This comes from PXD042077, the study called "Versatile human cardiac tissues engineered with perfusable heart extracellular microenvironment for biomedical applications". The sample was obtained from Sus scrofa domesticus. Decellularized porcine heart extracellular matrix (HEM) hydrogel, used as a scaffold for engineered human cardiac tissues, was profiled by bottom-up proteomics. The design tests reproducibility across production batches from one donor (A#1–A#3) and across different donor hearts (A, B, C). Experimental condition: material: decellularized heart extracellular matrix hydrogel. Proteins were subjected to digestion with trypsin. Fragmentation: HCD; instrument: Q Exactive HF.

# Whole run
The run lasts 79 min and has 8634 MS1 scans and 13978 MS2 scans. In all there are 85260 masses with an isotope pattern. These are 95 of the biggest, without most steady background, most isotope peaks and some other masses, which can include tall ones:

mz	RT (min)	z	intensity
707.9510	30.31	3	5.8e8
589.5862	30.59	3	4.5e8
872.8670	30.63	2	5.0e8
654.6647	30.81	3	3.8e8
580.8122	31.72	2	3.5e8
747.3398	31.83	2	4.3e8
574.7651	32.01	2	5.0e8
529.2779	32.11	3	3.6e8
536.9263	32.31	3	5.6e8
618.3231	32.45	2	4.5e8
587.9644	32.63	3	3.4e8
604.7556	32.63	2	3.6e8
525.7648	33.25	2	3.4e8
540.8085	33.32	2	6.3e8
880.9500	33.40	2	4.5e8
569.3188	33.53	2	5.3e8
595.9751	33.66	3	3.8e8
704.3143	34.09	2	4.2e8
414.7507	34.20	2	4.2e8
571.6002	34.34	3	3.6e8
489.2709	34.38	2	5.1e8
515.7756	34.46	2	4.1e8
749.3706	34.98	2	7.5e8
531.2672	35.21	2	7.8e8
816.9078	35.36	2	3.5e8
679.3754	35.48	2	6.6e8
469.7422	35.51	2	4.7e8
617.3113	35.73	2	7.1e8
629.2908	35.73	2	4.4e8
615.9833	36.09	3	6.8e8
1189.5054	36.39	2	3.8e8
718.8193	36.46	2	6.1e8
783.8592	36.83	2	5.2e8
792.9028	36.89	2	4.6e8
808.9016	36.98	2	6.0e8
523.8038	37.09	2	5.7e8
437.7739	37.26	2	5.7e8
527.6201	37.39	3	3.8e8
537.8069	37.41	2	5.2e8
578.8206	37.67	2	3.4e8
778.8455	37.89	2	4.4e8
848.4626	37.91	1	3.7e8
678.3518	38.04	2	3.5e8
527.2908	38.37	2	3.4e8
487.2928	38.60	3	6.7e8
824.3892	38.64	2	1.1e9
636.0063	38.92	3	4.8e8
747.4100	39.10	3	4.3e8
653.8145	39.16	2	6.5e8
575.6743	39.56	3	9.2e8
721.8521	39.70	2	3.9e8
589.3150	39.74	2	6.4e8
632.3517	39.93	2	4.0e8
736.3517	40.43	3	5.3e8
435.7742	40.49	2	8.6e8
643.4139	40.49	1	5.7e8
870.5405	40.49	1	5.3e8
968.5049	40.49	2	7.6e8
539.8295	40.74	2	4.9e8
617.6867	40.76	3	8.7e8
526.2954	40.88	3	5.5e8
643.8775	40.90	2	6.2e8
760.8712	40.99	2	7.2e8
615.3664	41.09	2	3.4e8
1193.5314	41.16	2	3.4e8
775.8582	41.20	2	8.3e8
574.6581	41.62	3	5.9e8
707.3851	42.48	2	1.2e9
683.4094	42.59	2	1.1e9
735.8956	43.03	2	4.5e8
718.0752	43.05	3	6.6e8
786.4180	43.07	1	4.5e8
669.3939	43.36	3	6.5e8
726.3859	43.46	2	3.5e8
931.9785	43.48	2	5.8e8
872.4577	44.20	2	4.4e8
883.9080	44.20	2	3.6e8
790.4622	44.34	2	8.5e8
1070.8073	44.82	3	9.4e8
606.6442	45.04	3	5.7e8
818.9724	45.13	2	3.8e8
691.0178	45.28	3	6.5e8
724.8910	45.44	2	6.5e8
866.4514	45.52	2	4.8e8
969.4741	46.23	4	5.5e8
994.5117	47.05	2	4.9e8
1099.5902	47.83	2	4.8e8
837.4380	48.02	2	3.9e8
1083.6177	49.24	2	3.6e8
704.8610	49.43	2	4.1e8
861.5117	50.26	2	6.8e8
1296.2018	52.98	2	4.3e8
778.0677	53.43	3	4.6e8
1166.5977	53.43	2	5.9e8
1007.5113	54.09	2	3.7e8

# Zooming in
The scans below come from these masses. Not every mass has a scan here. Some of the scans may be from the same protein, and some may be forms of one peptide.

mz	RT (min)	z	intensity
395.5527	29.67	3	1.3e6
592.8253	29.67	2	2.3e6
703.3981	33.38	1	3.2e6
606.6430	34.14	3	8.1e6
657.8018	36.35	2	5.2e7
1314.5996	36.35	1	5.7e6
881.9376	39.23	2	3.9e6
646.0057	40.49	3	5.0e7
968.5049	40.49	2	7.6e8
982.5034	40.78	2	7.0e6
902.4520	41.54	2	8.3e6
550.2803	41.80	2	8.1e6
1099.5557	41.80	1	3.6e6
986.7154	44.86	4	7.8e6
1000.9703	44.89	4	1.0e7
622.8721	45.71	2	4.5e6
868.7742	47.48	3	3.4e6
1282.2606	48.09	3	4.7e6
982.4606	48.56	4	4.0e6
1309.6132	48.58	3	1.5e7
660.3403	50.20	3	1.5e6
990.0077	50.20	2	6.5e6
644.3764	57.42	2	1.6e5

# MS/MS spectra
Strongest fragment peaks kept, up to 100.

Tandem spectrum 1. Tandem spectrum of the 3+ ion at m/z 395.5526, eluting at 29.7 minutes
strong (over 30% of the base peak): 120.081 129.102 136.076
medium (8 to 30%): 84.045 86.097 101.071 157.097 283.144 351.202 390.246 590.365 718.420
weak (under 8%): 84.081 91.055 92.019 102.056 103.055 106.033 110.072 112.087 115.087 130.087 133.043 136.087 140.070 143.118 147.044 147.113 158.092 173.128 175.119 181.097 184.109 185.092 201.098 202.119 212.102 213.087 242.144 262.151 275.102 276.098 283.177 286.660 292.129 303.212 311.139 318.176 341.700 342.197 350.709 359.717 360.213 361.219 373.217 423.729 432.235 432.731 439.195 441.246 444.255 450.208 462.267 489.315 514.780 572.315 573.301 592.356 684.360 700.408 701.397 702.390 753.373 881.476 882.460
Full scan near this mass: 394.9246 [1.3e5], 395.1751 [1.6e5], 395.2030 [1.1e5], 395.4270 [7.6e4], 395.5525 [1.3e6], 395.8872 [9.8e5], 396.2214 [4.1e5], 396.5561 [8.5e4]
Putative IDs: {"GVFYQTVSRK": 0.99}
Explained peaks:
- 84.045: Q-NH3 immonium
- 84.081: K-NH3 immonium
- 101.071: Q immonium
- 112.087: R-NH3 immonium
- 120.081: F immonium
- 129.102: a2
- 130.087: y1-NH3
- 136.076: Y immonium
- 147.113: y1
- 157.097: b2
- 283.144: int FY-CO
- 292.129: int YQ
- 303.212: y2
- 311.139: int FY
- 350.709: y6-H2O^2+
- 351.202: y6-NH3^2+
- 359.717: y6^2+
- 373.217: y3-NH3
- 390.246: y3
- 432.731: y7-NH3^2+
- 439.195: int FYQ
- 441.246: y7^2+
- 444.255: int TVSR
- 489.315: y4
- 514.780: y8^2+
- 590.365: y5
- 700.408: y6-H2O
- 701.397: y6-NH3
- 718.420: y6

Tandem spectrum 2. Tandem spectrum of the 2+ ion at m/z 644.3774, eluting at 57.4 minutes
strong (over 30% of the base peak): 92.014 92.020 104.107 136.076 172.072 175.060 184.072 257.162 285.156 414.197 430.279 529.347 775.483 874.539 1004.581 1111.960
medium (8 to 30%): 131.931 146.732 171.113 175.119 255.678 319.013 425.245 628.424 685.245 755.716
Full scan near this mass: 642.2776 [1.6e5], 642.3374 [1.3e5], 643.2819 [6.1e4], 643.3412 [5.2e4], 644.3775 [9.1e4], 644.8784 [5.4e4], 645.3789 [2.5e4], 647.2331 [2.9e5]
Putative IDs: {"[Carbamyl]-AGLEVFVVVVGR": 0.85}
Explained peaks:
- 171.113: int GL
- 172.072: b2
- 175.119: y1
- 257.162: a3
- 285.156: b3
- 414.197: b4
- 430.279: y4
- 529.347: y5
- 628.424: y6
- 775.483: y7
- 874.539: y8

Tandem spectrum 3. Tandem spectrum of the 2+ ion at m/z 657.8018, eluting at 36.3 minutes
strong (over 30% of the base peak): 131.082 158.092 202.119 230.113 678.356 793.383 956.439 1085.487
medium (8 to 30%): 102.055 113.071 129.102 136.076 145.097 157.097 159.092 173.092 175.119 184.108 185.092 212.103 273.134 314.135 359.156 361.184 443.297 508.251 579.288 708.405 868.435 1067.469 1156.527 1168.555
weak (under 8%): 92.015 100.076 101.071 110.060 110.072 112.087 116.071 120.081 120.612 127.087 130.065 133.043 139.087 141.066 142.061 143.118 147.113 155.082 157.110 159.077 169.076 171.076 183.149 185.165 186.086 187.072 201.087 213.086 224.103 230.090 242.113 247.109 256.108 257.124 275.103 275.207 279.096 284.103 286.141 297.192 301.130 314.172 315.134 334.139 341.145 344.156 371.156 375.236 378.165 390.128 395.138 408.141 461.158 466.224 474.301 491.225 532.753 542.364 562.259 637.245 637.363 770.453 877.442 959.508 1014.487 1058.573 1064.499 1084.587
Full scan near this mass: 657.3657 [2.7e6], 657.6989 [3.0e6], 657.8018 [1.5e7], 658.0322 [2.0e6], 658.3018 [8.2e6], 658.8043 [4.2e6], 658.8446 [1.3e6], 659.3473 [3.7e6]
Putative IDs: {"[Carbamidomethyl]-TAEYDVAFGER": 0.85}
Explained peaks:
- 102.055: E immonium
- 112.087: R-NH3 immonium
- 120.081: F immonium
- 131.082: a1
- 136.076: Y immonium
- 157.110: y1-H2O
- 158.092: y1-NH3
- 159.077: b1
- 173.092: int AE-CO
- 175.119: y1
- 187.072: int GE
- 201.087: int AE
- 202.119: a2
- 212.103: b2-H2O
- 230.113: b2
- 279.096: int YD
- 286.141: int DVA
- 334.139: int FGE
- 341.145: b3-H2O
- 344.156: y3-NH3
- 359.156: b3
- 361.184: y3
- 378.165: int YDV
- 390.128: int EYD-H2O
- 408.141: int EYD
- 491.225: y4-NH3
- 508.251: y4
- 562.259: y5-NH3
- 579.288: y5
- 637.245: b5
- 678.356: y6
- 793.383: y7
- 956.439: y8
- 1067.469: y9-H2O
- 1085.487: y9
- 1156.527: y10

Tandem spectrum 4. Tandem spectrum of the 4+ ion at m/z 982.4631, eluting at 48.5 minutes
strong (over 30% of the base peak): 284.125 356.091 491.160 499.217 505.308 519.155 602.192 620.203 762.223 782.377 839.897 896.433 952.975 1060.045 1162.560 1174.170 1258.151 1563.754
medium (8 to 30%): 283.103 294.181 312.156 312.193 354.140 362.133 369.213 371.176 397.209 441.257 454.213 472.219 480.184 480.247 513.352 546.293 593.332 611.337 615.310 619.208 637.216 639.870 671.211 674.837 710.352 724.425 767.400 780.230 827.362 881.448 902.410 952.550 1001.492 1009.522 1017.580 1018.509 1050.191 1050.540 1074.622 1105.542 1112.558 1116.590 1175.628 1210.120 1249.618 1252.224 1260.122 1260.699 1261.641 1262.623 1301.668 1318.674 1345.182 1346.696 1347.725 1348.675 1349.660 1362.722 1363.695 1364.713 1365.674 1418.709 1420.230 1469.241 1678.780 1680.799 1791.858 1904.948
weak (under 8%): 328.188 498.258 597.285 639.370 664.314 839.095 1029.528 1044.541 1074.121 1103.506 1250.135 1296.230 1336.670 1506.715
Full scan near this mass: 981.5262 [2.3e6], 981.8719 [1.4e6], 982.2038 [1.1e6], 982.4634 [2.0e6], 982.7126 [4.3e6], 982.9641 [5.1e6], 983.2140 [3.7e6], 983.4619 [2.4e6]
Putative IDs: not identified

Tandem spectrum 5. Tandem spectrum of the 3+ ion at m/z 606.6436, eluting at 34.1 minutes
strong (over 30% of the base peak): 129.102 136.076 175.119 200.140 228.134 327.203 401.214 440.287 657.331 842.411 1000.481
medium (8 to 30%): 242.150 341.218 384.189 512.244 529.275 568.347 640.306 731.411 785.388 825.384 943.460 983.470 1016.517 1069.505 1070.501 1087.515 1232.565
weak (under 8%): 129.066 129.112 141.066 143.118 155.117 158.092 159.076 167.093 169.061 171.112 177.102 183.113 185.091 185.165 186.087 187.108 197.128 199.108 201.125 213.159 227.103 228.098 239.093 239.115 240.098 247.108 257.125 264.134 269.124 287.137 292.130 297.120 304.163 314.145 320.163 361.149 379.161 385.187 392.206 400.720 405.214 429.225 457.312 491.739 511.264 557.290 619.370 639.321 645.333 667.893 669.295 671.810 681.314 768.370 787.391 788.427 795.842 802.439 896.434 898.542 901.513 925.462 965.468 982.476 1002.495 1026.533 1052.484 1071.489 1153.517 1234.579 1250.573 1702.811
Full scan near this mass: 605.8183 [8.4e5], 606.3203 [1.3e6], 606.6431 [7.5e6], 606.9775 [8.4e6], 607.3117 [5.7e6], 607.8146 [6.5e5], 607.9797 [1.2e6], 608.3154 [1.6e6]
Putative IDs: {"[Carbamidomethyl]-VAVLQYSGTGQQQPER": 0.75}
Explained peaks:
- 129.102: a1
- 129.112: R immonium
- 136.076: Y immonium
- 141.066: int GT-H2O
- 143.118: int AV-CO
- 158.092: y1-NH3
- 159.076: int GT
- 171.112: int AV
- 175.119: y1
- 185.165: int VL-CO
- 186.087: int GQ
- 199.108: int PE-CO
- 200.140: a2
- 213.159: int VL
- 227.103: int PE
- 228.134: b2
- 242.150: int LQ
- 257.125: int QQ
- 264.134: int QY-CO
- 287.137: y2-NH3
- 292.130: int QY
- 304.163: y2
- 314.145: int GQQ
- 320.163: y5-H2O^2+
- 327.203: b3
- 341.218: int VLQ
- 361.149: int QYS-H2O
- 379.161: int QYS
- 384.189: y3-NH3
- 401.214: y3
- 405.214: int LQY
- 440.287: b4
- 491.739: y9-H2O^2+
- 511.264: y4-H2O
- 512.244: y4-NH3
- 529.275: y4
- 568.347: b5
- 639.321: y5-H2O
- 640.306: y5-NH3
- 657.331: y5
- 681.314: y12-NH3^2+
- 731.411: b6
- 768.370: y6-NH3
- 785.388: y6
- 787.391: y14-NH3^2+
- 825.384: y7-NH3
- 842.411: y7
- 943.460: y8
- 982.476: y9-H2O
- 1000.481: y9
- 1069.505: y10-H2O
- 1070.501: y10-H2O isotope
- 1087.515: y10
- 1232.565: y11-H2O
- 1250.573: y11

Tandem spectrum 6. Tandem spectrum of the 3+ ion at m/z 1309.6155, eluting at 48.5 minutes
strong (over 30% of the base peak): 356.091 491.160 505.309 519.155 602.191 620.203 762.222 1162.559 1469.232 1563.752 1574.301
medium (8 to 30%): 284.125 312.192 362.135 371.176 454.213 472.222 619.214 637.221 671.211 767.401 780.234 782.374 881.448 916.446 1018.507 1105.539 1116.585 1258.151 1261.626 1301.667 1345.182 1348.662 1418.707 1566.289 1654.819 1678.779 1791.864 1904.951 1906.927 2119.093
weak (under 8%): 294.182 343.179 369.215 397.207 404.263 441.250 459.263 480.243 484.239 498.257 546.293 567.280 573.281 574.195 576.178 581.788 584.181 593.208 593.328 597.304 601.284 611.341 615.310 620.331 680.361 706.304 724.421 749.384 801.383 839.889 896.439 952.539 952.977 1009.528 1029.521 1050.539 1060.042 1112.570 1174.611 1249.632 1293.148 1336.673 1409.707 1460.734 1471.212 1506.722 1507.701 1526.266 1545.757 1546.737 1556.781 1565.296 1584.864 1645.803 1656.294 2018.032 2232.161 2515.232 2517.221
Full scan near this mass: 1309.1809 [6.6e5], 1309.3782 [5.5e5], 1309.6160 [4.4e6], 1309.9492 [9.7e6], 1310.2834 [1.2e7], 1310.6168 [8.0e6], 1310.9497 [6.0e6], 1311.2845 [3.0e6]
Putative IDs: no confident match

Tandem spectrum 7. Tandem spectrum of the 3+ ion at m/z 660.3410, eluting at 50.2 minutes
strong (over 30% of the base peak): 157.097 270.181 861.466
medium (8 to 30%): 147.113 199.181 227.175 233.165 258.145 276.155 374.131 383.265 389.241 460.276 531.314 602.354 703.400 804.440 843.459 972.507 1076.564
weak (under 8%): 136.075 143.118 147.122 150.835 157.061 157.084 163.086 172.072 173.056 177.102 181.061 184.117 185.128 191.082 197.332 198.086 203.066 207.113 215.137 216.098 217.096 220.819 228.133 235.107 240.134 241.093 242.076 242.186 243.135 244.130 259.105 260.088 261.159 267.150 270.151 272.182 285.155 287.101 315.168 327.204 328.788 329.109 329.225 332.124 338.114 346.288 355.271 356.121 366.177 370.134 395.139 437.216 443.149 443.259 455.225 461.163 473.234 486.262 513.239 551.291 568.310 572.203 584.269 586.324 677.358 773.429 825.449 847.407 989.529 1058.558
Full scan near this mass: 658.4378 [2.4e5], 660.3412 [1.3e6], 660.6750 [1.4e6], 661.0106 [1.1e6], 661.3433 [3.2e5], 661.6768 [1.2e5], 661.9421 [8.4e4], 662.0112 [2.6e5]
Putative IDs: {"[Carbamyl]-LLLFSDGNSQGTTAAAIEK": 0.90}
Explained peaks:
- 147.113: y1
- 157.097: b1
- 172.072: int GN
- 173.056: int DG
- 185.128: int AI
- 198.086: int SQ-H2O
- 199.181: int LL-CO
- 203.066: int SD
- 207.113: int FS-CO
- 215.137: int IE-CO
- 216.098: int SQ
- 217.096: int FS-H2O
- 227.175: int LL
- 233.165: int LF-CO
- 235.107: int FS
- 241.093: int GNS-H2O
- 242.076: int SDG-H2O
- 242.186: a2
- 243.135: int IE
- 244.130: int TAA
- 258.145: y2-H2O
- 259.105: int GNS
- 260.088: int SDG
- 261.159: int LF
- 270.181: b2
- 276.155: y2
- 287.101: int DGN
- 315.168: int TAAA
- 327.204: int AAAI
- 355.271: a3
- 374.131: int SDGN
- 383.265: b3
- 389.241: y3
- 460.276: y4
- 486.262: y10-H2O^2+
- 531.314: y5
- 602.354: y6
- 703.400: y7
- 804.440: y8
- 843.459: y9-H2O
- 861.466: y9
- 972.507: y10-NH3
- 989.529: y10
- 1058.558: y11-H2O
- 1076.564: y11

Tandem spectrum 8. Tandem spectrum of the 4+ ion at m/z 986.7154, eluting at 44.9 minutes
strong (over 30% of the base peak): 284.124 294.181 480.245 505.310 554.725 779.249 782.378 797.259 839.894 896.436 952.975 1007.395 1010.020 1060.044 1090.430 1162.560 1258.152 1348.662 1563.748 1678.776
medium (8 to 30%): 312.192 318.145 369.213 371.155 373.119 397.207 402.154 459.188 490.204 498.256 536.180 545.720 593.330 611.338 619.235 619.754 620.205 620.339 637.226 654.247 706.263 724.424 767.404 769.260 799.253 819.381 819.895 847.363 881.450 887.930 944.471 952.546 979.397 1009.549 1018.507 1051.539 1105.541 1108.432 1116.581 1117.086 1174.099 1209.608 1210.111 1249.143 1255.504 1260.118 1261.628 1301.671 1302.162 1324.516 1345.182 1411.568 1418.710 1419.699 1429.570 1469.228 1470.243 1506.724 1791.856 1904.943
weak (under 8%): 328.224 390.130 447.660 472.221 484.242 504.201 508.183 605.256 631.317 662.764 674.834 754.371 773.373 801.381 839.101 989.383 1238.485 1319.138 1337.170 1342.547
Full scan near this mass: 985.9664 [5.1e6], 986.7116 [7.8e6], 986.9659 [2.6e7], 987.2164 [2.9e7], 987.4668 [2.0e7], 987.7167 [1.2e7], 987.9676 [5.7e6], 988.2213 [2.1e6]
Putative IDs: {"C[Carbamidomethyl]PDYTC[Carbamidomethyl]PITFSSPADITILLDGSASVGSHNFDTTKR": 0.90, "PC[Carbamidomethyl]DYTC[Carbamidomethyl]PITFSSPADITILLDGSASVGSHNFDTTKR": 0.05}
The peaks leave doubt about the order of one residue pair.
Explained peaks (first sequence):
- 284.124: int PAD
- 294.181: int PIT-H2O
- 312.192: int PIT
- 328.224: int ITI
- 371.155: int SPAD
- 373.119: b3
- 397.207: int PADI
- 472.221: int TC[Carbamidomethyl]PI
- 498.256: int PADIT
- 505.310: y4
- 508.183: a4
- 536.180: b4
- 611.338: int PADITI
- 620.339: y5
- 631.317: y11^2+
- 637.226: b5
- 674.834: y12^2+
- 767.404: y6
- 769.260: a6
- 773.373: y15-H2O^2+
- 779.249: b6-H2O
- 782.378: y15^2+
- 797.259: b6
- 839.101: y24^3+
- 839.894: y16^2+
- 881.450: y7
- 887.930: y17-NH3^2+
- 896.436: y17^2+
- 944.471: y18-NH3^2+
- 952.975: y18^2+
- 979.397: a8
- 989.383: b8-H2O
- 1007.395: b8
- 1018.507: y8
- 1051.539: y20-NH3^2+
- 1060.044: y20^2+
- 1090.430: b9-H2O
- 1105.541: y9
- 1108.432: b9
- 1116.581: y21^2+
- 1117.086: y21^2+ isotope
- 1162.560: y10
- 1174.099: y22^2+
- 1209.608: y23^2+
- 1210.111: y23^2+ isotope
- 1249.143: y24-H2O^2+
- 1255.504: b10
- 1258.152: y24^2+
- 1261.628: y11
- 1301.671: y25^2+
- 1302.162: y25^2+ isotope
- 1342.547: b11
- 1345.182: y26^2+
- 1348.662: y12
- 1411.568: b12-H2O
- 1418.710: y27^2+
- 1419.699: y13
- 1429.570: b12
- 1469.228: y28^2+
- 1506.724: y14
- 1563.748: y15
- 1678.776: y16
- 1791.856: y17
- 1904.943: y18

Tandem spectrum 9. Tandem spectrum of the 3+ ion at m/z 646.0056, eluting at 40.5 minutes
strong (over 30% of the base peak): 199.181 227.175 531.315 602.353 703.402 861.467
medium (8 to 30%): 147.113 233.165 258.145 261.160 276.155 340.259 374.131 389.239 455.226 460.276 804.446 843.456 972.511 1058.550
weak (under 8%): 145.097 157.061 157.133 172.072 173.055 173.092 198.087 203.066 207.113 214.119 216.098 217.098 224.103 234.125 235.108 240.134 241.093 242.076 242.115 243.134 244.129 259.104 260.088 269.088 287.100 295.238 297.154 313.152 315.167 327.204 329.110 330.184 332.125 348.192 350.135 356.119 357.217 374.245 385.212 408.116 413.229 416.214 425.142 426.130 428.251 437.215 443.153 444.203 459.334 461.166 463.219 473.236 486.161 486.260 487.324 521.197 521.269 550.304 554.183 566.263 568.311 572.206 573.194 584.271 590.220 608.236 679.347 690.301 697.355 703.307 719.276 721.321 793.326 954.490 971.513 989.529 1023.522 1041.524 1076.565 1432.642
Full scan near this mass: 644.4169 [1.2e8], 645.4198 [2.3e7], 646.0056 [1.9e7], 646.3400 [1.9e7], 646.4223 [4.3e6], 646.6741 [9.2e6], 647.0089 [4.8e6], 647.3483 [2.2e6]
Compared with scan 7, the neutral mass is about 43.01 Da lighter. Recurring here: that scan's y4, y5, y6, y7, y8, y9, y10 and y11. Shifted by that mass: scan 7's b2 to 227.175, b3 to 340.259.
Putative IDs: {"LLLFSDGNSQGTTAAAIEK": 0.99}
Explained peaks:
- 145.097: int TA-CO
- 147.113: y1
- 172.072: int GN
- 173.055: int DG
- 173.092: int TA
- 198.087: int SQ-H2O
- 199.181: a2
- 203.066: int SD
- 207.113: int FS-CO
- 214.119: int AAA
- 216.098: int SQ
- 217.098: int FS-H2O
- 227.175: b2
- 233.165: int LF-CO
- 235.108: int FS
- 241.093: int GNS-H2O
- 242.076: int SDG-H2O
- 243.134: int IE
- 244.129: int TAA
- 258.145: y2-H2O
- 259.104: int GNS
- 260.088: int SDG
- 261.160: int LF
- 276.155: y2
- 287.100: int DGN
- 315.167: int TAAA
- 327.204: int AAAI
- 330.184: int LFS-H2O
- 332.125: int FSD-H2O
- 340.259: b3
- 348.192: int LFS
- 350.135: int FSD
- 374.131: int SDGN
- 374.245: int LLF
- 389.239: y3
- 459.334: a4
- 460.276: y4
- 463.219: int LFSD
- 486.260: y10-H2O^2+
- 487.324: b4
- 531.315: y5
- 602.353: y6
- 703.402: y7
- 804.446: y8
- 843.456: y9-H2O
- 861.467: y9
- 971.513: y10-H2O
- 989.529: y10
- 1058.550: y11-H2O
- 1076.565: y11

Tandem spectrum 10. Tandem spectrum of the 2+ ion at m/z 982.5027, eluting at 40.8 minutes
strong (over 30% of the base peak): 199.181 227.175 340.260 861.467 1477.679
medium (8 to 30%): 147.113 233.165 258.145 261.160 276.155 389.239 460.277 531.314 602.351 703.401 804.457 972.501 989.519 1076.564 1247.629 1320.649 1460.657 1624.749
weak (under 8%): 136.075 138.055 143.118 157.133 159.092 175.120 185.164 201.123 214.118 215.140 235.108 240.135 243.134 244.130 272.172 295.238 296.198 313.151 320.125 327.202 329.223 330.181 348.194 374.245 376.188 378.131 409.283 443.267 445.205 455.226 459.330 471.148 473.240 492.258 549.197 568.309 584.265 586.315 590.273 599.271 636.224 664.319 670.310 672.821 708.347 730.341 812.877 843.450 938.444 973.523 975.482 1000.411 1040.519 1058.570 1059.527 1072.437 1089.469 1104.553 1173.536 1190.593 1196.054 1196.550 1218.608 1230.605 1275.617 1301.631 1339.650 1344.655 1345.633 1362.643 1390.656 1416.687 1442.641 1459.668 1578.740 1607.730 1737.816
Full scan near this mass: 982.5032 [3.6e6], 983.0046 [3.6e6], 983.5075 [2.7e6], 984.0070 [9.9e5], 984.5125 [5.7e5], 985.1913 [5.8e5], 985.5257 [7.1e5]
Compared with scan 9, this peptide measures about 28.00 Da heavier. The peaks in common include that scan's y3, y4, y5, y7, y8, y9, y10 and y11.
Putative IDs: {"LLLFS[Formyl]DGNSQGTTAAAIEK": 0.85}
Explained peaks:
- 147.113: y1
- 199.181: a2
- 214.118: int AAA
- 215.140: int IE-CO
- 227.175: b2
- 233.165: int LF-CO
- 243.134: int IE
- 244.130: int TAA
- 258.145: y2-H2O
- 261.160: int LF
- 276.155: y2
- 327.202: int AAAI
- 340.260: b3
- 374.245: int LLF
- 376.188: int LFS[Formyl]
- 378.131: int FS[Formyl]D
- 389.239: y3
- 460.277: y4
- 531.314: y5
- 602.351: b5
- 672.821: y14-H2O^2+
- 703.401: y7
- 730.341: y15-H2O^2+
- 804.457: y8
- 812.877: y16^2+
- 843.450: y9-H2O
- 861.467: y9
- 972.501: y10-NH3
- 975.482: b9
- 989.519: y10
- 1059.527: y11-NH3
- 1076.564: y11
- 1190.593: y12
- 1230.605: y13-NH3
- 1247.629: y13
- 1344.655: b13-H2O
- 1345.633: b13-NH3
- 1362.643: b13
- 1459.668: y15-H2O
- 1460.657: y15-NH3
- 1477.679: y15
- 1607.730: y16-NH3
- 1624.749: y16
- 1737.816: y17

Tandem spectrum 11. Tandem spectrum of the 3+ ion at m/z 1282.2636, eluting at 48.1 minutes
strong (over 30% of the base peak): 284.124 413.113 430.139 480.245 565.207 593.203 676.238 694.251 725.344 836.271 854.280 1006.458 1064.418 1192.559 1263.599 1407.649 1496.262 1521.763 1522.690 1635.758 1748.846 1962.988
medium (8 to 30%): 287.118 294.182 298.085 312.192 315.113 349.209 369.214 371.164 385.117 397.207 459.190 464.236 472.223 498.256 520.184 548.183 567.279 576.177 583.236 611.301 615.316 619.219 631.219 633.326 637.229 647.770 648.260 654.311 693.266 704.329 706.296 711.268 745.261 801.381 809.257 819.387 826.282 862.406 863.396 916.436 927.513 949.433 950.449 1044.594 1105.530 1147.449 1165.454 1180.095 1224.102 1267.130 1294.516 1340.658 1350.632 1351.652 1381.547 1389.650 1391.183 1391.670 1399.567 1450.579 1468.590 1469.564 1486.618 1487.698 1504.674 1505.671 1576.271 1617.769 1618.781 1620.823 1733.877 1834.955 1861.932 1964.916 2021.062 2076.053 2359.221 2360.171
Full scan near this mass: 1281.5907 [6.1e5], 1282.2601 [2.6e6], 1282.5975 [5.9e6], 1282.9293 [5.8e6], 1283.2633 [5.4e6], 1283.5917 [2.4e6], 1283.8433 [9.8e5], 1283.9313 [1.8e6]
Putative IDs: {"[Carbamidomethyl]-C[Carbamidomethyl]PDYTC[Carbamidomethyl]PITFSSPADITILLDGSASVGSHNFDTTK": 0.30}
Explained peaks:
- 284.124: int PAD
- 287.118: a2
- 294.182: int PIT-H2O
- 312.192: int PIT
- 315.113: b2
- 349.209: y3
- 397.207: int PADI
- 430.139: b3
- 464.236: y4
- 472.223: int TC[Carbamidomethyl]PI
- 498.256: int PADIT
- 565.207: a4
- 593.203: b4
- 611.301: y5
- 633.326: int PITFSS
- 637.229: int PDYTC[Carbamidomethyl]
- 676.238: b5-H2O
- 694.251: b5
- 704.329: y14^2+
- 725.344: y6
- 826.282: a6
- 836.271: b6-H2O
- 854.280: b6
- 862.406: y7
- 949.433: y8
- 1006.458: y9
- 1064.418: b8
- 1105.530: y10
- 1147.449: b9-H2O
- 1180.095: y23^2+
- 1192.559: y11
- 1263.599: y12
- 1267.130: y25^2+
- 1294.516: b10-H2O
- 1340.658: y26^2+
- 1350.632: y13
- 1381.547: b11-H2O
- 1389.650: y14-H2O
- 1391.183: y27^2+
- 1399.567: b11
- 1407.649: y14
- 1468.590: b12-H2O
- 1496.262: y29^2+
- 1504.674: y15-H2O
- 1505.671: y15-H2O isotope
- 1522.690: y15
- 1576.271: y30^2+
- 1635.758: y16
- 1748.846: y17
- 1861.932: y18
- 1962.988: y19
- 2076.053: y20

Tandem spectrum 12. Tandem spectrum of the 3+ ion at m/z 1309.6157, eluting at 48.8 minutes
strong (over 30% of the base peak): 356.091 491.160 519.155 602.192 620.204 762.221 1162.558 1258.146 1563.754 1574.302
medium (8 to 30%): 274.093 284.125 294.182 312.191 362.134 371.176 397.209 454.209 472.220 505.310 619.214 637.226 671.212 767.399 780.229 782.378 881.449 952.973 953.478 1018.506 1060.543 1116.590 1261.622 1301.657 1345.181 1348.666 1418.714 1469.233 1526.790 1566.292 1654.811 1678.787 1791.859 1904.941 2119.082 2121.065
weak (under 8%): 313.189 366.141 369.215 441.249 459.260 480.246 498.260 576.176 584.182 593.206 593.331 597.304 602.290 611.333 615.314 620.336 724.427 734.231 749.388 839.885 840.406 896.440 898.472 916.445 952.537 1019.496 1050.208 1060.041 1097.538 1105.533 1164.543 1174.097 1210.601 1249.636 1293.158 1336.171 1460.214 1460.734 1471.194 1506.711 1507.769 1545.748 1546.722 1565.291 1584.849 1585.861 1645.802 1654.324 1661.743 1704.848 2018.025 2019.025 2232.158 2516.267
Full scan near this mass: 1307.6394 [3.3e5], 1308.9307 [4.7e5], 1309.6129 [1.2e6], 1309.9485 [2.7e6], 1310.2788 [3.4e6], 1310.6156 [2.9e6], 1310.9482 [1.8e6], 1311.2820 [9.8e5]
Putative IDs: unidentified

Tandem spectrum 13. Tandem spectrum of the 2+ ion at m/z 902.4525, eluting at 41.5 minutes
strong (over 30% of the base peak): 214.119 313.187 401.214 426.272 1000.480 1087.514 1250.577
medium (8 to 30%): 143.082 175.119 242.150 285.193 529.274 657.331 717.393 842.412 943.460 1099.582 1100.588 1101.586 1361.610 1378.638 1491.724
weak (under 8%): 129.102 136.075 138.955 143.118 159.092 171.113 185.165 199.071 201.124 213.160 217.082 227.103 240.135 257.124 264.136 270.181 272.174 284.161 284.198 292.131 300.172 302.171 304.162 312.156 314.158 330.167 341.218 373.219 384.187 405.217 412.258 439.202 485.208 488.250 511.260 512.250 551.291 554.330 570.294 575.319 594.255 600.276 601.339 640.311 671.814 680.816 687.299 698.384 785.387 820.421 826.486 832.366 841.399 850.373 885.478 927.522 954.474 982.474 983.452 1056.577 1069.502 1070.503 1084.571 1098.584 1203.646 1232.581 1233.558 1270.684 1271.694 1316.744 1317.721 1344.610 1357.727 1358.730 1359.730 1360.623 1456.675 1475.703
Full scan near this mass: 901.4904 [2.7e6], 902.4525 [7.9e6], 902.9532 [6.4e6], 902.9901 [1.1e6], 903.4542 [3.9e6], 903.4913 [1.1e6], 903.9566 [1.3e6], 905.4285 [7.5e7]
Putative IDs: {"[Carbamyl]-VAVLQYSGTGQQQPER": 0.90}
Explained peaks:
- 136.075: Y immonium
- 143.082: b1
- 143.118: int AV-CO
- 171.113: int AV
- 175.119: y1
- 185.165: int VL-CO
- 213.160: int VL
- 214.119: b2
- 227.103: int PE
- 242.150: int LQ
- 257.124: int QQ
- 264.136: int QY-CO
- 284.198: int AVL
- 285.193: a3
- 292.131: int QY
- 304.162: y2
- 313.187: b3
- 341.218: int VLQ
- 384.187: y3-NH3
- 401.214: y3
- 412.258: int AVLQ
- 426.272: b4
- 511.260: y4-H2O
- 512.250: y4-NH3
- 529.274: y4
- 554.330: b5
- 640.311: y5-NH3
- 657.331: y5
- 680.816: y12-H2O^2+
- 717.393: b6
- 785.387: y6
- 842.412: y7
- 943.460: y8
- 982.474: y9-H2O
- 983.452: y9-NH3
- 1000.480: y9
- 1069.502: y10-H2O
- 1087.514: y10
- 1233.558: y11-NH3
- 1250.577: y11
- 1360.623: y12-H2O
- 1361.610: y12-NH3
- 1378.638: y12
- 1491.724: y13

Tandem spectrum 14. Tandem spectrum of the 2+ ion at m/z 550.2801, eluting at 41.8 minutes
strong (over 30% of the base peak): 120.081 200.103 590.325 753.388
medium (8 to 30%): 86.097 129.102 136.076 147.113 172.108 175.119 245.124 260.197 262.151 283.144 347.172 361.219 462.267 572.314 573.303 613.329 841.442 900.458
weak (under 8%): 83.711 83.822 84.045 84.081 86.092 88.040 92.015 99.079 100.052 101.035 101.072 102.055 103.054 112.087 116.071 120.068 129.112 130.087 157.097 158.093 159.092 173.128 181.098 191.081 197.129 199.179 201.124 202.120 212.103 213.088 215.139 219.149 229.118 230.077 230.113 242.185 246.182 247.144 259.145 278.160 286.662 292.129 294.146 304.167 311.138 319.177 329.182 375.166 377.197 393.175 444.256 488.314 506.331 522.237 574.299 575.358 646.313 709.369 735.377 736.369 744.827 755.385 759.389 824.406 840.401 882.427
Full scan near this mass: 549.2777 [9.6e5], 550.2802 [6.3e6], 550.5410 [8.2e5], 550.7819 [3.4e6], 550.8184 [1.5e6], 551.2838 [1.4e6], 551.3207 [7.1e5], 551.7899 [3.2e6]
Putative IDs: {"[Carbamyl]-GVFYQTVSR": 0.90}
Explained peaks:
- 84.045: Q-NH3 immonium
- 101.035: b1
- 101.072: Q immonium
- 112.087: R-NH3 immonium
- 120.081: F immonium
- 129.112: R immonium
- 136.076: Y immonium
- 158.093: y1-NH3
- 172.108: a2
- 173.128: int TV-CO
- 175.119: y1
- 200.103: b2
- 201.124: int TV
- 202.120: int QT-CO
- 212.103: int QT-H2O
- 219.149: int VF-CO
- 230.113: int QT
- 245.124: y2-NH3
- 247.144: int VF
- 262.151: y2
- 283.144: int FY-CO
- 286.662: y5-H2O^2+
- 292.129: int YQ
- 311.138: int FY
- 319.177: a3
- 329.182: int QTV
- 347.172: b3
- 361.219: y3
- 375.166: int YQT-H2O
- 377.197: y6^2+
- 393.175: int YQT
- 444.256: y4-H2O
- 462.267: y4
- 572.314: y5-H2O
- 573.303: y5-NH3
- 590.325: y5
- 735.377: y6-H2O
- 753.388: y6
- 900.458: y7

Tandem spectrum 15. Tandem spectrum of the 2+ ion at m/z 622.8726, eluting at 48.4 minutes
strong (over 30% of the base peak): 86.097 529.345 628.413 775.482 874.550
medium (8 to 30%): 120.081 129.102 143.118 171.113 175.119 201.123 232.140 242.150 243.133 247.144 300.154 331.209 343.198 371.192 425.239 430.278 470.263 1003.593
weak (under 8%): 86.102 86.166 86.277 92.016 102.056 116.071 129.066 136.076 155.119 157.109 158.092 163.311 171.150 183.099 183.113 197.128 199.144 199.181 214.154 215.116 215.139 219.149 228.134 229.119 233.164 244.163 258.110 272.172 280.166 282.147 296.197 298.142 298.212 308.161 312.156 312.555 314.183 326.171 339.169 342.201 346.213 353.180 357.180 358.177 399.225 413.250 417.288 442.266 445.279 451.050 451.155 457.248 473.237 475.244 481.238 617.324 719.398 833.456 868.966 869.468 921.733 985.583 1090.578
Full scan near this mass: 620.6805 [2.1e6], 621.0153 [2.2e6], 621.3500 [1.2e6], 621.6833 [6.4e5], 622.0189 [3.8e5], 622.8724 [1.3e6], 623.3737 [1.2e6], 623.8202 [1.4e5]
Relative to scan 2, this peptide measures about 43.01 Da lighter. Recurring here: scan 2's y1, y4, y5, y6, y7 and y8. Moved by the same mass: that scan's b2 to 129.066, b3 to 242.150, b4 to 371.192.
Putative IDs: {"AGLEVFVVVVGR": 0.99}
Explained peaks:
- 86.097: L/I immonium
- 102.056: E immonium
- 120.081: F immonium
- 129.066: b2
- 143.118: int GL-CO
- 157.109: y1-H2O
- 158.092: y1-NH3
- 171.113: int GL
- 171.150: int VV-CO
- 175.119: y1
- 199.144: int VV
- 201.123: int EV-CO
- 214.154: a3
- 215.116: y2-NH3
- 215.139: int LE-CO
- 219.149: int VF-CO
- 229.119: int EV
- 232.140: y2
- 242.150: b3
- 243.133: int LE
- 247.144: int VF
- 282.147: int GLE-H2O
- 298.212: int VVV
- 300.154: int GLE
- 314.183: y3-NH3
- 331.209: y3
- 342.201: int LEV
- 343.198: a4
- 346.213: int VFV
- 353.180: b4-H2O
- 371.192: b4
- 399.225: int GLEV
- 413.250: y4-NH3
- 430.278: y4
- 442.266: a5
- 445.279: int VFVV
- 470.263: b5
- 529.345: y5
- 617.324: b6
- 628.413: y6
- 775.482: y7
- 874.550: y8
- 985.583: y9-H2O
- 1003.593: y9

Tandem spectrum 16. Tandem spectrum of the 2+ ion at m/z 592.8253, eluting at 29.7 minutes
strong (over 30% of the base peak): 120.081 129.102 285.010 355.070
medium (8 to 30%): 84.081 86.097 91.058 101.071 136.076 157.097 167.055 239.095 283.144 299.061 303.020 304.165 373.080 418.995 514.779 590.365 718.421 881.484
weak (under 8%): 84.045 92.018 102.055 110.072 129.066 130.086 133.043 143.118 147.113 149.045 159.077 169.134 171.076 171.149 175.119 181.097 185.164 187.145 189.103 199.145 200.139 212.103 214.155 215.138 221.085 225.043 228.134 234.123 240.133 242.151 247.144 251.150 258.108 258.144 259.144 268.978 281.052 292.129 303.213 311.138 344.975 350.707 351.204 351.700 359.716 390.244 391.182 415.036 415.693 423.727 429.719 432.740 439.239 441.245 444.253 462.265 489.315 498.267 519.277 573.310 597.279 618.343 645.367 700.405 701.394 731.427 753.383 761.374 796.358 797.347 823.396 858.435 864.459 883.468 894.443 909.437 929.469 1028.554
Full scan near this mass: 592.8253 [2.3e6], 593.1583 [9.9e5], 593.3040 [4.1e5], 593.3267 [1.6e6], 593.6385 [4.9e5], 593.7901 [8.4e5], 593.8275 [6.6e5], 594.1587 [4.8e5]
The same neutral mass as scan 1, at another charge and at about the same time. Recurring here: that scan's y2, y3, y4, y5, y6, y6^2+, y7^2+ and y8^2+.
Putative IDs: {"GVFYQTVSRK": 0.99}
Explained peaks:
- 84.045: Q-NH3 immonium
- 84.081: K-NH3 immonium
- 101.071: Q immonium
- 120.081: F immonium
- 129.102: a2
- 130.086: y1-NH3
- 136.076: Y immonium
- 147.113: y1
- 157.097: b2
- 303.213: y2
- 304.165: b3
- 350.707: y6-H2O^2+
- 351.204: y6-NH3^2+
- 359.716: y6^2+
- 390.244: y3
- 441.245: y7^2+
- 444.253: int TVSR
- 489.315: y4
- 514.779: y8^2+
- 590.365: y5
- 700.405: y6-H2O
- 701.394: y6-NH3
- 718.421: y6
- 864.459: y7-NH3
- 881.484: y7
- 1028.554: y8
Looks chimeric with: YGTDHTSATLIVKDEK, 3+, precursor 593.30. Ions: y3 391.182, y4 519.277, y5 618.343, y6 731.427

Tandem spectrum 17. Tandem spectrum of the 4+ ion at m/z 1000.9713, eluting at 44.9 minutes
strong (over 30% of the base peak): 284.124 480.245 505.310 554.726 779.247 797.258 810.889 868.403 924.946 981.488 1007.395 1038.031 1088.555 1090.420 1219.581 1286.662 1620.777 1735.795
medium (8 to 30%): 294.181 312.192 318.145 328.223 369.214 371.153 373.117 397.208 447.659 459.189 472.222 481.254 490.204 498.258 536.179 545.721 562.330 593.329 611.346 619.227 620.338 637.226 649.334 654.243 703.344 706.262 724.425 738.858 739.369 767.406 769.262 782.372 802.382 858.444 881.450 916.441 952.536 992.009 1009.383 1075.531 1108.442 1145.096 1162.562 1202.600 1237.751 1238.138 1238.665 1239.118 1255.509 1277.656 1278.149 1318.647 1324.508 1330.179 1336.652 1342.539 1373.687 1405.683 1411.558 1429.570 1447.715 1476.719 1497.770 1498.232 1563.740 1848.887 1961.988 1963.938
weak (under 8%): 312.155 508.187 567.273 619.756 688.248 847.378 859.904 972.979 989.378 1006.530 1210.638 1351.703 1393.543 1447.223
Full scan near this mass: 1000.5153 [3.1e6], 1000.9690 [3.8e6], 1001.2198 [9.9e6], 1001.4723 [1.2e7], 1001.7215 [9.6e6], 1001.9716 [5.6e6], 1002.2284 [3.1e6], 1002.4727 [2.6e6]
Against scan 8, this peptide measures about 57.02 Da heavier. The peaks in common include that scan's b9, b10, b11, b12, y4, y5, y6 and y7. Shifted by that mass: that scan's y8 to 1075.531, y9 to 1162.562, y10 to 1219.581, y11 to 1318.647, y12 to 1405.683.
Putative IDs: {"C[Carbamidomethyl]PDYTC[Carbamidomethyl]PITFSSPADITILLDGSASVGSH[Carbamidomethyl]NFDTTKR": 0.80, "PC[Carbamidomethyl]DYTC[Carbamidomethyl]PITFSSPADITILLDGSASVGSH[Carbamidomethyl]NFDTTKR": 0.10}
The peaks leave doubt about the order of one residue pair.
Explained peaks (first sequence):
- 284.124: int PAD
- 294.181: int PIT-H2O
- 312.192: int PIT
- 328.223: int ITI
- 373.117: b3
- 397.208: int PADI
- 472.222: int TC[Carbamidomethyl]PI
- 498.258: int PADIT
- 505.310: y4
- 508.187: a4
- 536.179: b4
- 619.227: b5-H2O
- 620.338: y5
- 637.226: b5
- 703.344: y12^2+
- 738.858: y13^2+
- 767.406: y6
- 769.262: a6
- 779.247: b6-H2O
- 782.372: y14^2+
- 797.258: b6
- 802.382: y15-NH3^2+
- 810.889: y15^2+
- 868.403: y16^2+
- 881.450: y7
- 916.441: y17-NH3^2+
- 924.946: y17^2+
- 972.979: y18-NH3^2+
- 981.488: y18^2+
- 989.378: b8-H2O
- 1007.395: b8
- 1038.031: y19^2+
- 1075.531: y8
- 1088.555: y20^2+
- 1090.420: b9-H2O
- 1108.442: b9
- 1145.096: y21^2+
- 1162.562: y9
- 1202.600: y22^2+
- 1219.581: y10
- 1238.138: y23^2+
- 1255.509: b10
- 1277.656: y24-H2O^2+
- 1278.149: y24-NH3^2+
- 1286.662: y24^2+
- 1318.647: y11
- 1330.179: y25^2+
- 1342.539: b11
- 1373.687: y26^2+
- 1405.683: y12
- 1411.558: b12-H2O
- 1429.570: b12
- 1447.223: y27^2+
- 1447.715: y27^2+ isotope
- 1476.719: y13
- 1563.740: y14
- 1620.777: y15
- 1735.795: y16
- 1848.887: y17
- 1961.988: y18

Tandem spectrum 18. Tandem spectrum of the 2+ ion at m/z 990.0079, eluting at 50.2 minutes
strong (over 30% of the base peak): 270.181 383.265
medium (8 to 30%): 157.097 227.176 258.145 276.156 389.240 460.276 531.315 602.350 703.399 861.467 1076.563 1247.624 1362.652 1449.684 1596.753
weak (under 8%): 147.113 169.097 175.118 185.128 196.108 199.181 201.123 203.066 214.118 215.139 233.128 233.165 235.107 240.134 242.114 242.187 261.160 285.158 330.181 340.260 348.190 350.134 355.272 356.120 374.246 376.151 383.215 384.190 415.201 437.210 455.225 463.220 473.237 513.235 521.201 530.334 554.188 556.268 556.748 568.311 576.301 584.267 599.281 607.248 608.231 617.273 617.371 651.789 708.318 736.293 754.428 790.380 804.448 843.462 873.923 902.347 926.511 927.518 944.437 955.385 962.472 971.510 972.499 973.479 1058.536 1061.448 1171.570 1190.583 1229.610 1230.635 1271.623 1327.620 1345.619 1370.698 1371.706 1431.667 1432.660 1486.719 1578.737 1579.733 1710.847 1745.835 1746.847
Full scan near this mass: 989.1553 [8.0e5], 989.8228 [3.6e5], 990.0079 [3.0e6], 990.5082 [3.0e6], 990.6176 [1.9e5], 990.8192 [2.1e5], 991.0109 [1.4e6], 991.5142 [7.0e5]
The same neutral mass as scan 7, in a different charge state and at about the same time. The peaks in common include that scan's y3, y4, y5, y6, y7, y8, y9 and y11.
Putative IDs: {"[Carbamyl]-LLLFSDGNSQGTTAAAIEK": 0.90}
Explained peaks:
- 147.113: y1
- 157.097: b1
- 185.128: int AI
- 199.181: int LL-CO
- 203.066: int SD
- 214.118: int AAA
- 227.176: int LL
- 233.165: int LF-CO
- 235.107: int FS
- 242.187: a2
- 258.145: y2-H2O
- 261.160: int LF
- 270.181: b2
- 276.156: y2
- 330.181: int LFS-H2O
- 348.190: int LFS
- 350.134: int FSD
- 355.272: a3
- 374.246: int LLF
- 383.265: b3
- 389.240: y3
- 460.276: y4
- 463.220: int LFSD
- 530.334: b4
- 531.315: y5
- 602.350: y6
- 617.371: b5
- 703.399: y7
- 804.448: y8
- 843.462: y9-H2O
- 861.467: y9
- 971.510: y10-H2O
- 972.499: y10-NH3
- 1076.563: y11
- 1229.610: y13-H2O
- 1247.624: y13
- 1345.619: y14-NH3
- 1362.652: y14
- 1431.667: b14-NH3
- 1432.660: y15-NH3
- 1449.684: y15
- 1578.737: y16-H2O
- 1579.733: y16-NH3
- 1596.753: y16

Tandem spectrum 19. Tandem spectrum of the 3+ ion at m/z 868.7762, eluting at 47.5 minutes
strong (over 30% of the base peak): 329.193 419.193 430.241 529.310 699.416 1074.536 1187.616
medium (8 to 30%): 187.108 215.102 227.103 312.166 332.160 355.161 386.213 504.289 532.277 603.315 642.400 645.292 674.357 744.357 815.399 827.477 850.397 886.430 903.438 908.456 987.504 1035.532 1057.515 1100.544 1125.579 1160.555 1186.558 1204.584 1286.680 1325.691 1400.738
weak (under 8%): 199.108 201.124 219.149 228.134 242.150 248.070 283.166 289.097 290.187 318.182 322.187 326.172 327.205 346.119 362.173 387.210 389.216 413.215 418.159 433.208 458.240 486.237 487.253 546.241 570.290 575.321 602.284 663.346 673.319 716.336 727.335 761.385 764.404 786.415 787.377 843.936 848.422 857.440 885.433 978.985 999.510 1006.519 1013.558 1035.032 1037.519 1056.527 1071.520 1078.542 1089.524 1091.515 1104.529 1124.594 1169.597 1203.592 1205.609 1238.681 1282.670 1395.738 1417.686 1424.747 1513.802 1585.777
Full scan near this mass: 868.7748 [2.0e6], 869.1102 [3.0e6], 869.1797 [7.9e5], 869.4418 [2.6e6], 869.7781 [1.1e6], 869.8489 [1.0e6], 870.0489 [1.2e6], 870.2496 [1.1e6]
Putative IDs: {"DVFGLAASSDQLNVISC[Carbamidomethyl]QGLVTPGR": 0.99}
Explained peaks:
- 187.108: a2
- 199.108: int TP
- 201.124: int IS
- 215.102: b2
- 228.134: int LN
- 242.150: int QL
- 248.070: int SC[Carbamidomethyl]
- 289.097: int C[Carbamidomethyl]Q
- 312.166: y3-NH3
- 318.182: int FGL
- 327.205: int LNV
- 329.193: y3
- 346.119: int C[Carbamidomethyl]QG
- 362.173: b3
- 389.216: int FGLA
- 413.215: y4-NH3
- 418.159: int SSDQ
- 419.193: b4
- 430.241: y4
- 529.310: y5
- 532.277: b5
- 575.321: a6
- 603.315: b6
- 642.400: y6
- 674.357: b7
- 699.416: y7
- 761.385: b8
- 827.477: y8
- 848.422: b9
- 987.504: y9
- 1056.527: y10-H2O
- 1057.515: y10-NH3
- 1074.536: y10
- 1091.515: b11
- 1169.597: y11-H2O
- 1186.558: b12-H2O
- 1187.616: y11
- 1204.584: b12
- 1286.680: y12
- 1400.738: y13
- 1417.686: b14
- 1513.802: y14

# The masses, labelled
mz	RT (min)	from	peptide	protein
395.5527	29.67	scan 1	GVFYQTVSRK	Collagen alpha-1(VI) chain (A0A480QX91)
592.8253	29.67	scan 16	GVFYQTVSRK	Collagen alpha-1(VI) chain (A0A480QX91)
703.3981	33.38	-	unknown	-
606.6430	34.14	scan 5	[Carbamidomethyl]-VAVLQYSGTGQQQPER (uncertain)	Collagen alpha-1(VI) chain (A0A480QX91), if the peptide is right
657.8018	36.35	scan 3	[Carbamidomethyl]-TAEYDVAFGER	Collagen alpha-1(VI) chain (A0A480QX91)
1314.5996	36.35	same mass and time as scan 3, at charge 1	[Carbamidomethyl]-TAEYDVAFGER	Collagen alpha-1(VI) chain (A0A480QX91)
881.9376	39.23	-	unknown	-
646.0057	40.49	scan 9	LLLFSDGNSQGTTAAAIEK	Collagen alpha-1(VI) chain (A0A480QX91)
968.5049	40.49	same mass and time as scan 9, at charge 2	LLLFSDGNSQGTTAAAIEK	Collagen alpha-1(VI) chain (A0A480QX91)
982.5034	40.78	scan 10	LLLFS[Formyl]DGNSQGTTAAAIEK	Collagen alpha-1(VI) chain (A0A480QX91)
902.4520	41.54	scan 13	[Carbamyl]-VAVLQYSGTGQQQPER	Collagen alpha-1(VI) chain (A0A480QX91)
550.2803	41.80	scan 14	[Carbamyl]-GVFYQTVSR	Collagen alpha-1(VI) chain (A0A480QX91)
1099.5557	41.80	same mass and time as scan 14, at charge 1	[Carbamyl]-GVFYQTVSR	Collagen alpha-1(VI) chain (A0A480QX91)
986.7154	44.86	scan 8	C[Carbamidomethyl]PDYTC[Carbamidomethyl]PITFSSPADITILLDGSASVGSHNFDTTKR	Collagen alpha-1(VI) chain (A0A480QX91)
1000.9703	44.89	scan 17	C[Carbamidomethyl]PDYTC[Carbamidomethyl]PITFSSPADITILLDGSASVGSH[Carbamidomethyl]NFDTTKR (uncertain)	Collagen alpha-1(VI) chain (A0A480QX91), if the peptide is right
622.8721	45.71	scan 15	AGLEVFVVVVGR	Collagen alpha-1(VI) chain (A0A480QX91)
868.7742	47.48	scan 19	DVFGLAASSDQLNVISC[Carbamidomethyl]QGLVTPGR	Collagen alpha-1(VI) chain (A0A480QX91)
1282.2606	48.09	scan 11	[Carbamidomethyl]-C[Carbamidomethyl]PDYTC[Carbamidomethyl]PITFSSPADITILLDGSASVGSHNFDTTK (only a guess)	Collagen alpha-1(VI) chain (A0A480QX91), if the peptide is right
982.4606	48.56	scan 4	unknown	-
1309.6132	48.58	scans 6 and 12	unknown	-
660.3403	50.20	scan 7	[Carbamyl]-LLLFSDGNSQGTTAAAIEK	Collagen alpha-1(VI) chain (A0A480QX91)
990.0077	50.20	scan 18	[Carbamyl]-LLLFSDGNSQGTTAAAIEK	Collagen alpha-1(VI) chain (A0A480QX91)
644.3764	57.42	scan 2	[Carbamyl]-AGLEVFVVVVGR	Collagen alpha-1(VI) chain (A0A480QX91)

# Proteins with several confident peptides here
- Scans 1, 2, 3, 7, 8, 9, 10, 13, 14, 15, 16, 18 and 19: 8 peptides of Collagen alpha-1(VI) chain (A0A480QX91). These scans cover residues 880-904, 936-971, 994-1009, 1060-1078, 1086-1097, 1112-1122 and 1136-1145 of its 1149 residues. Scans 5, 11 and 17 may belong here too.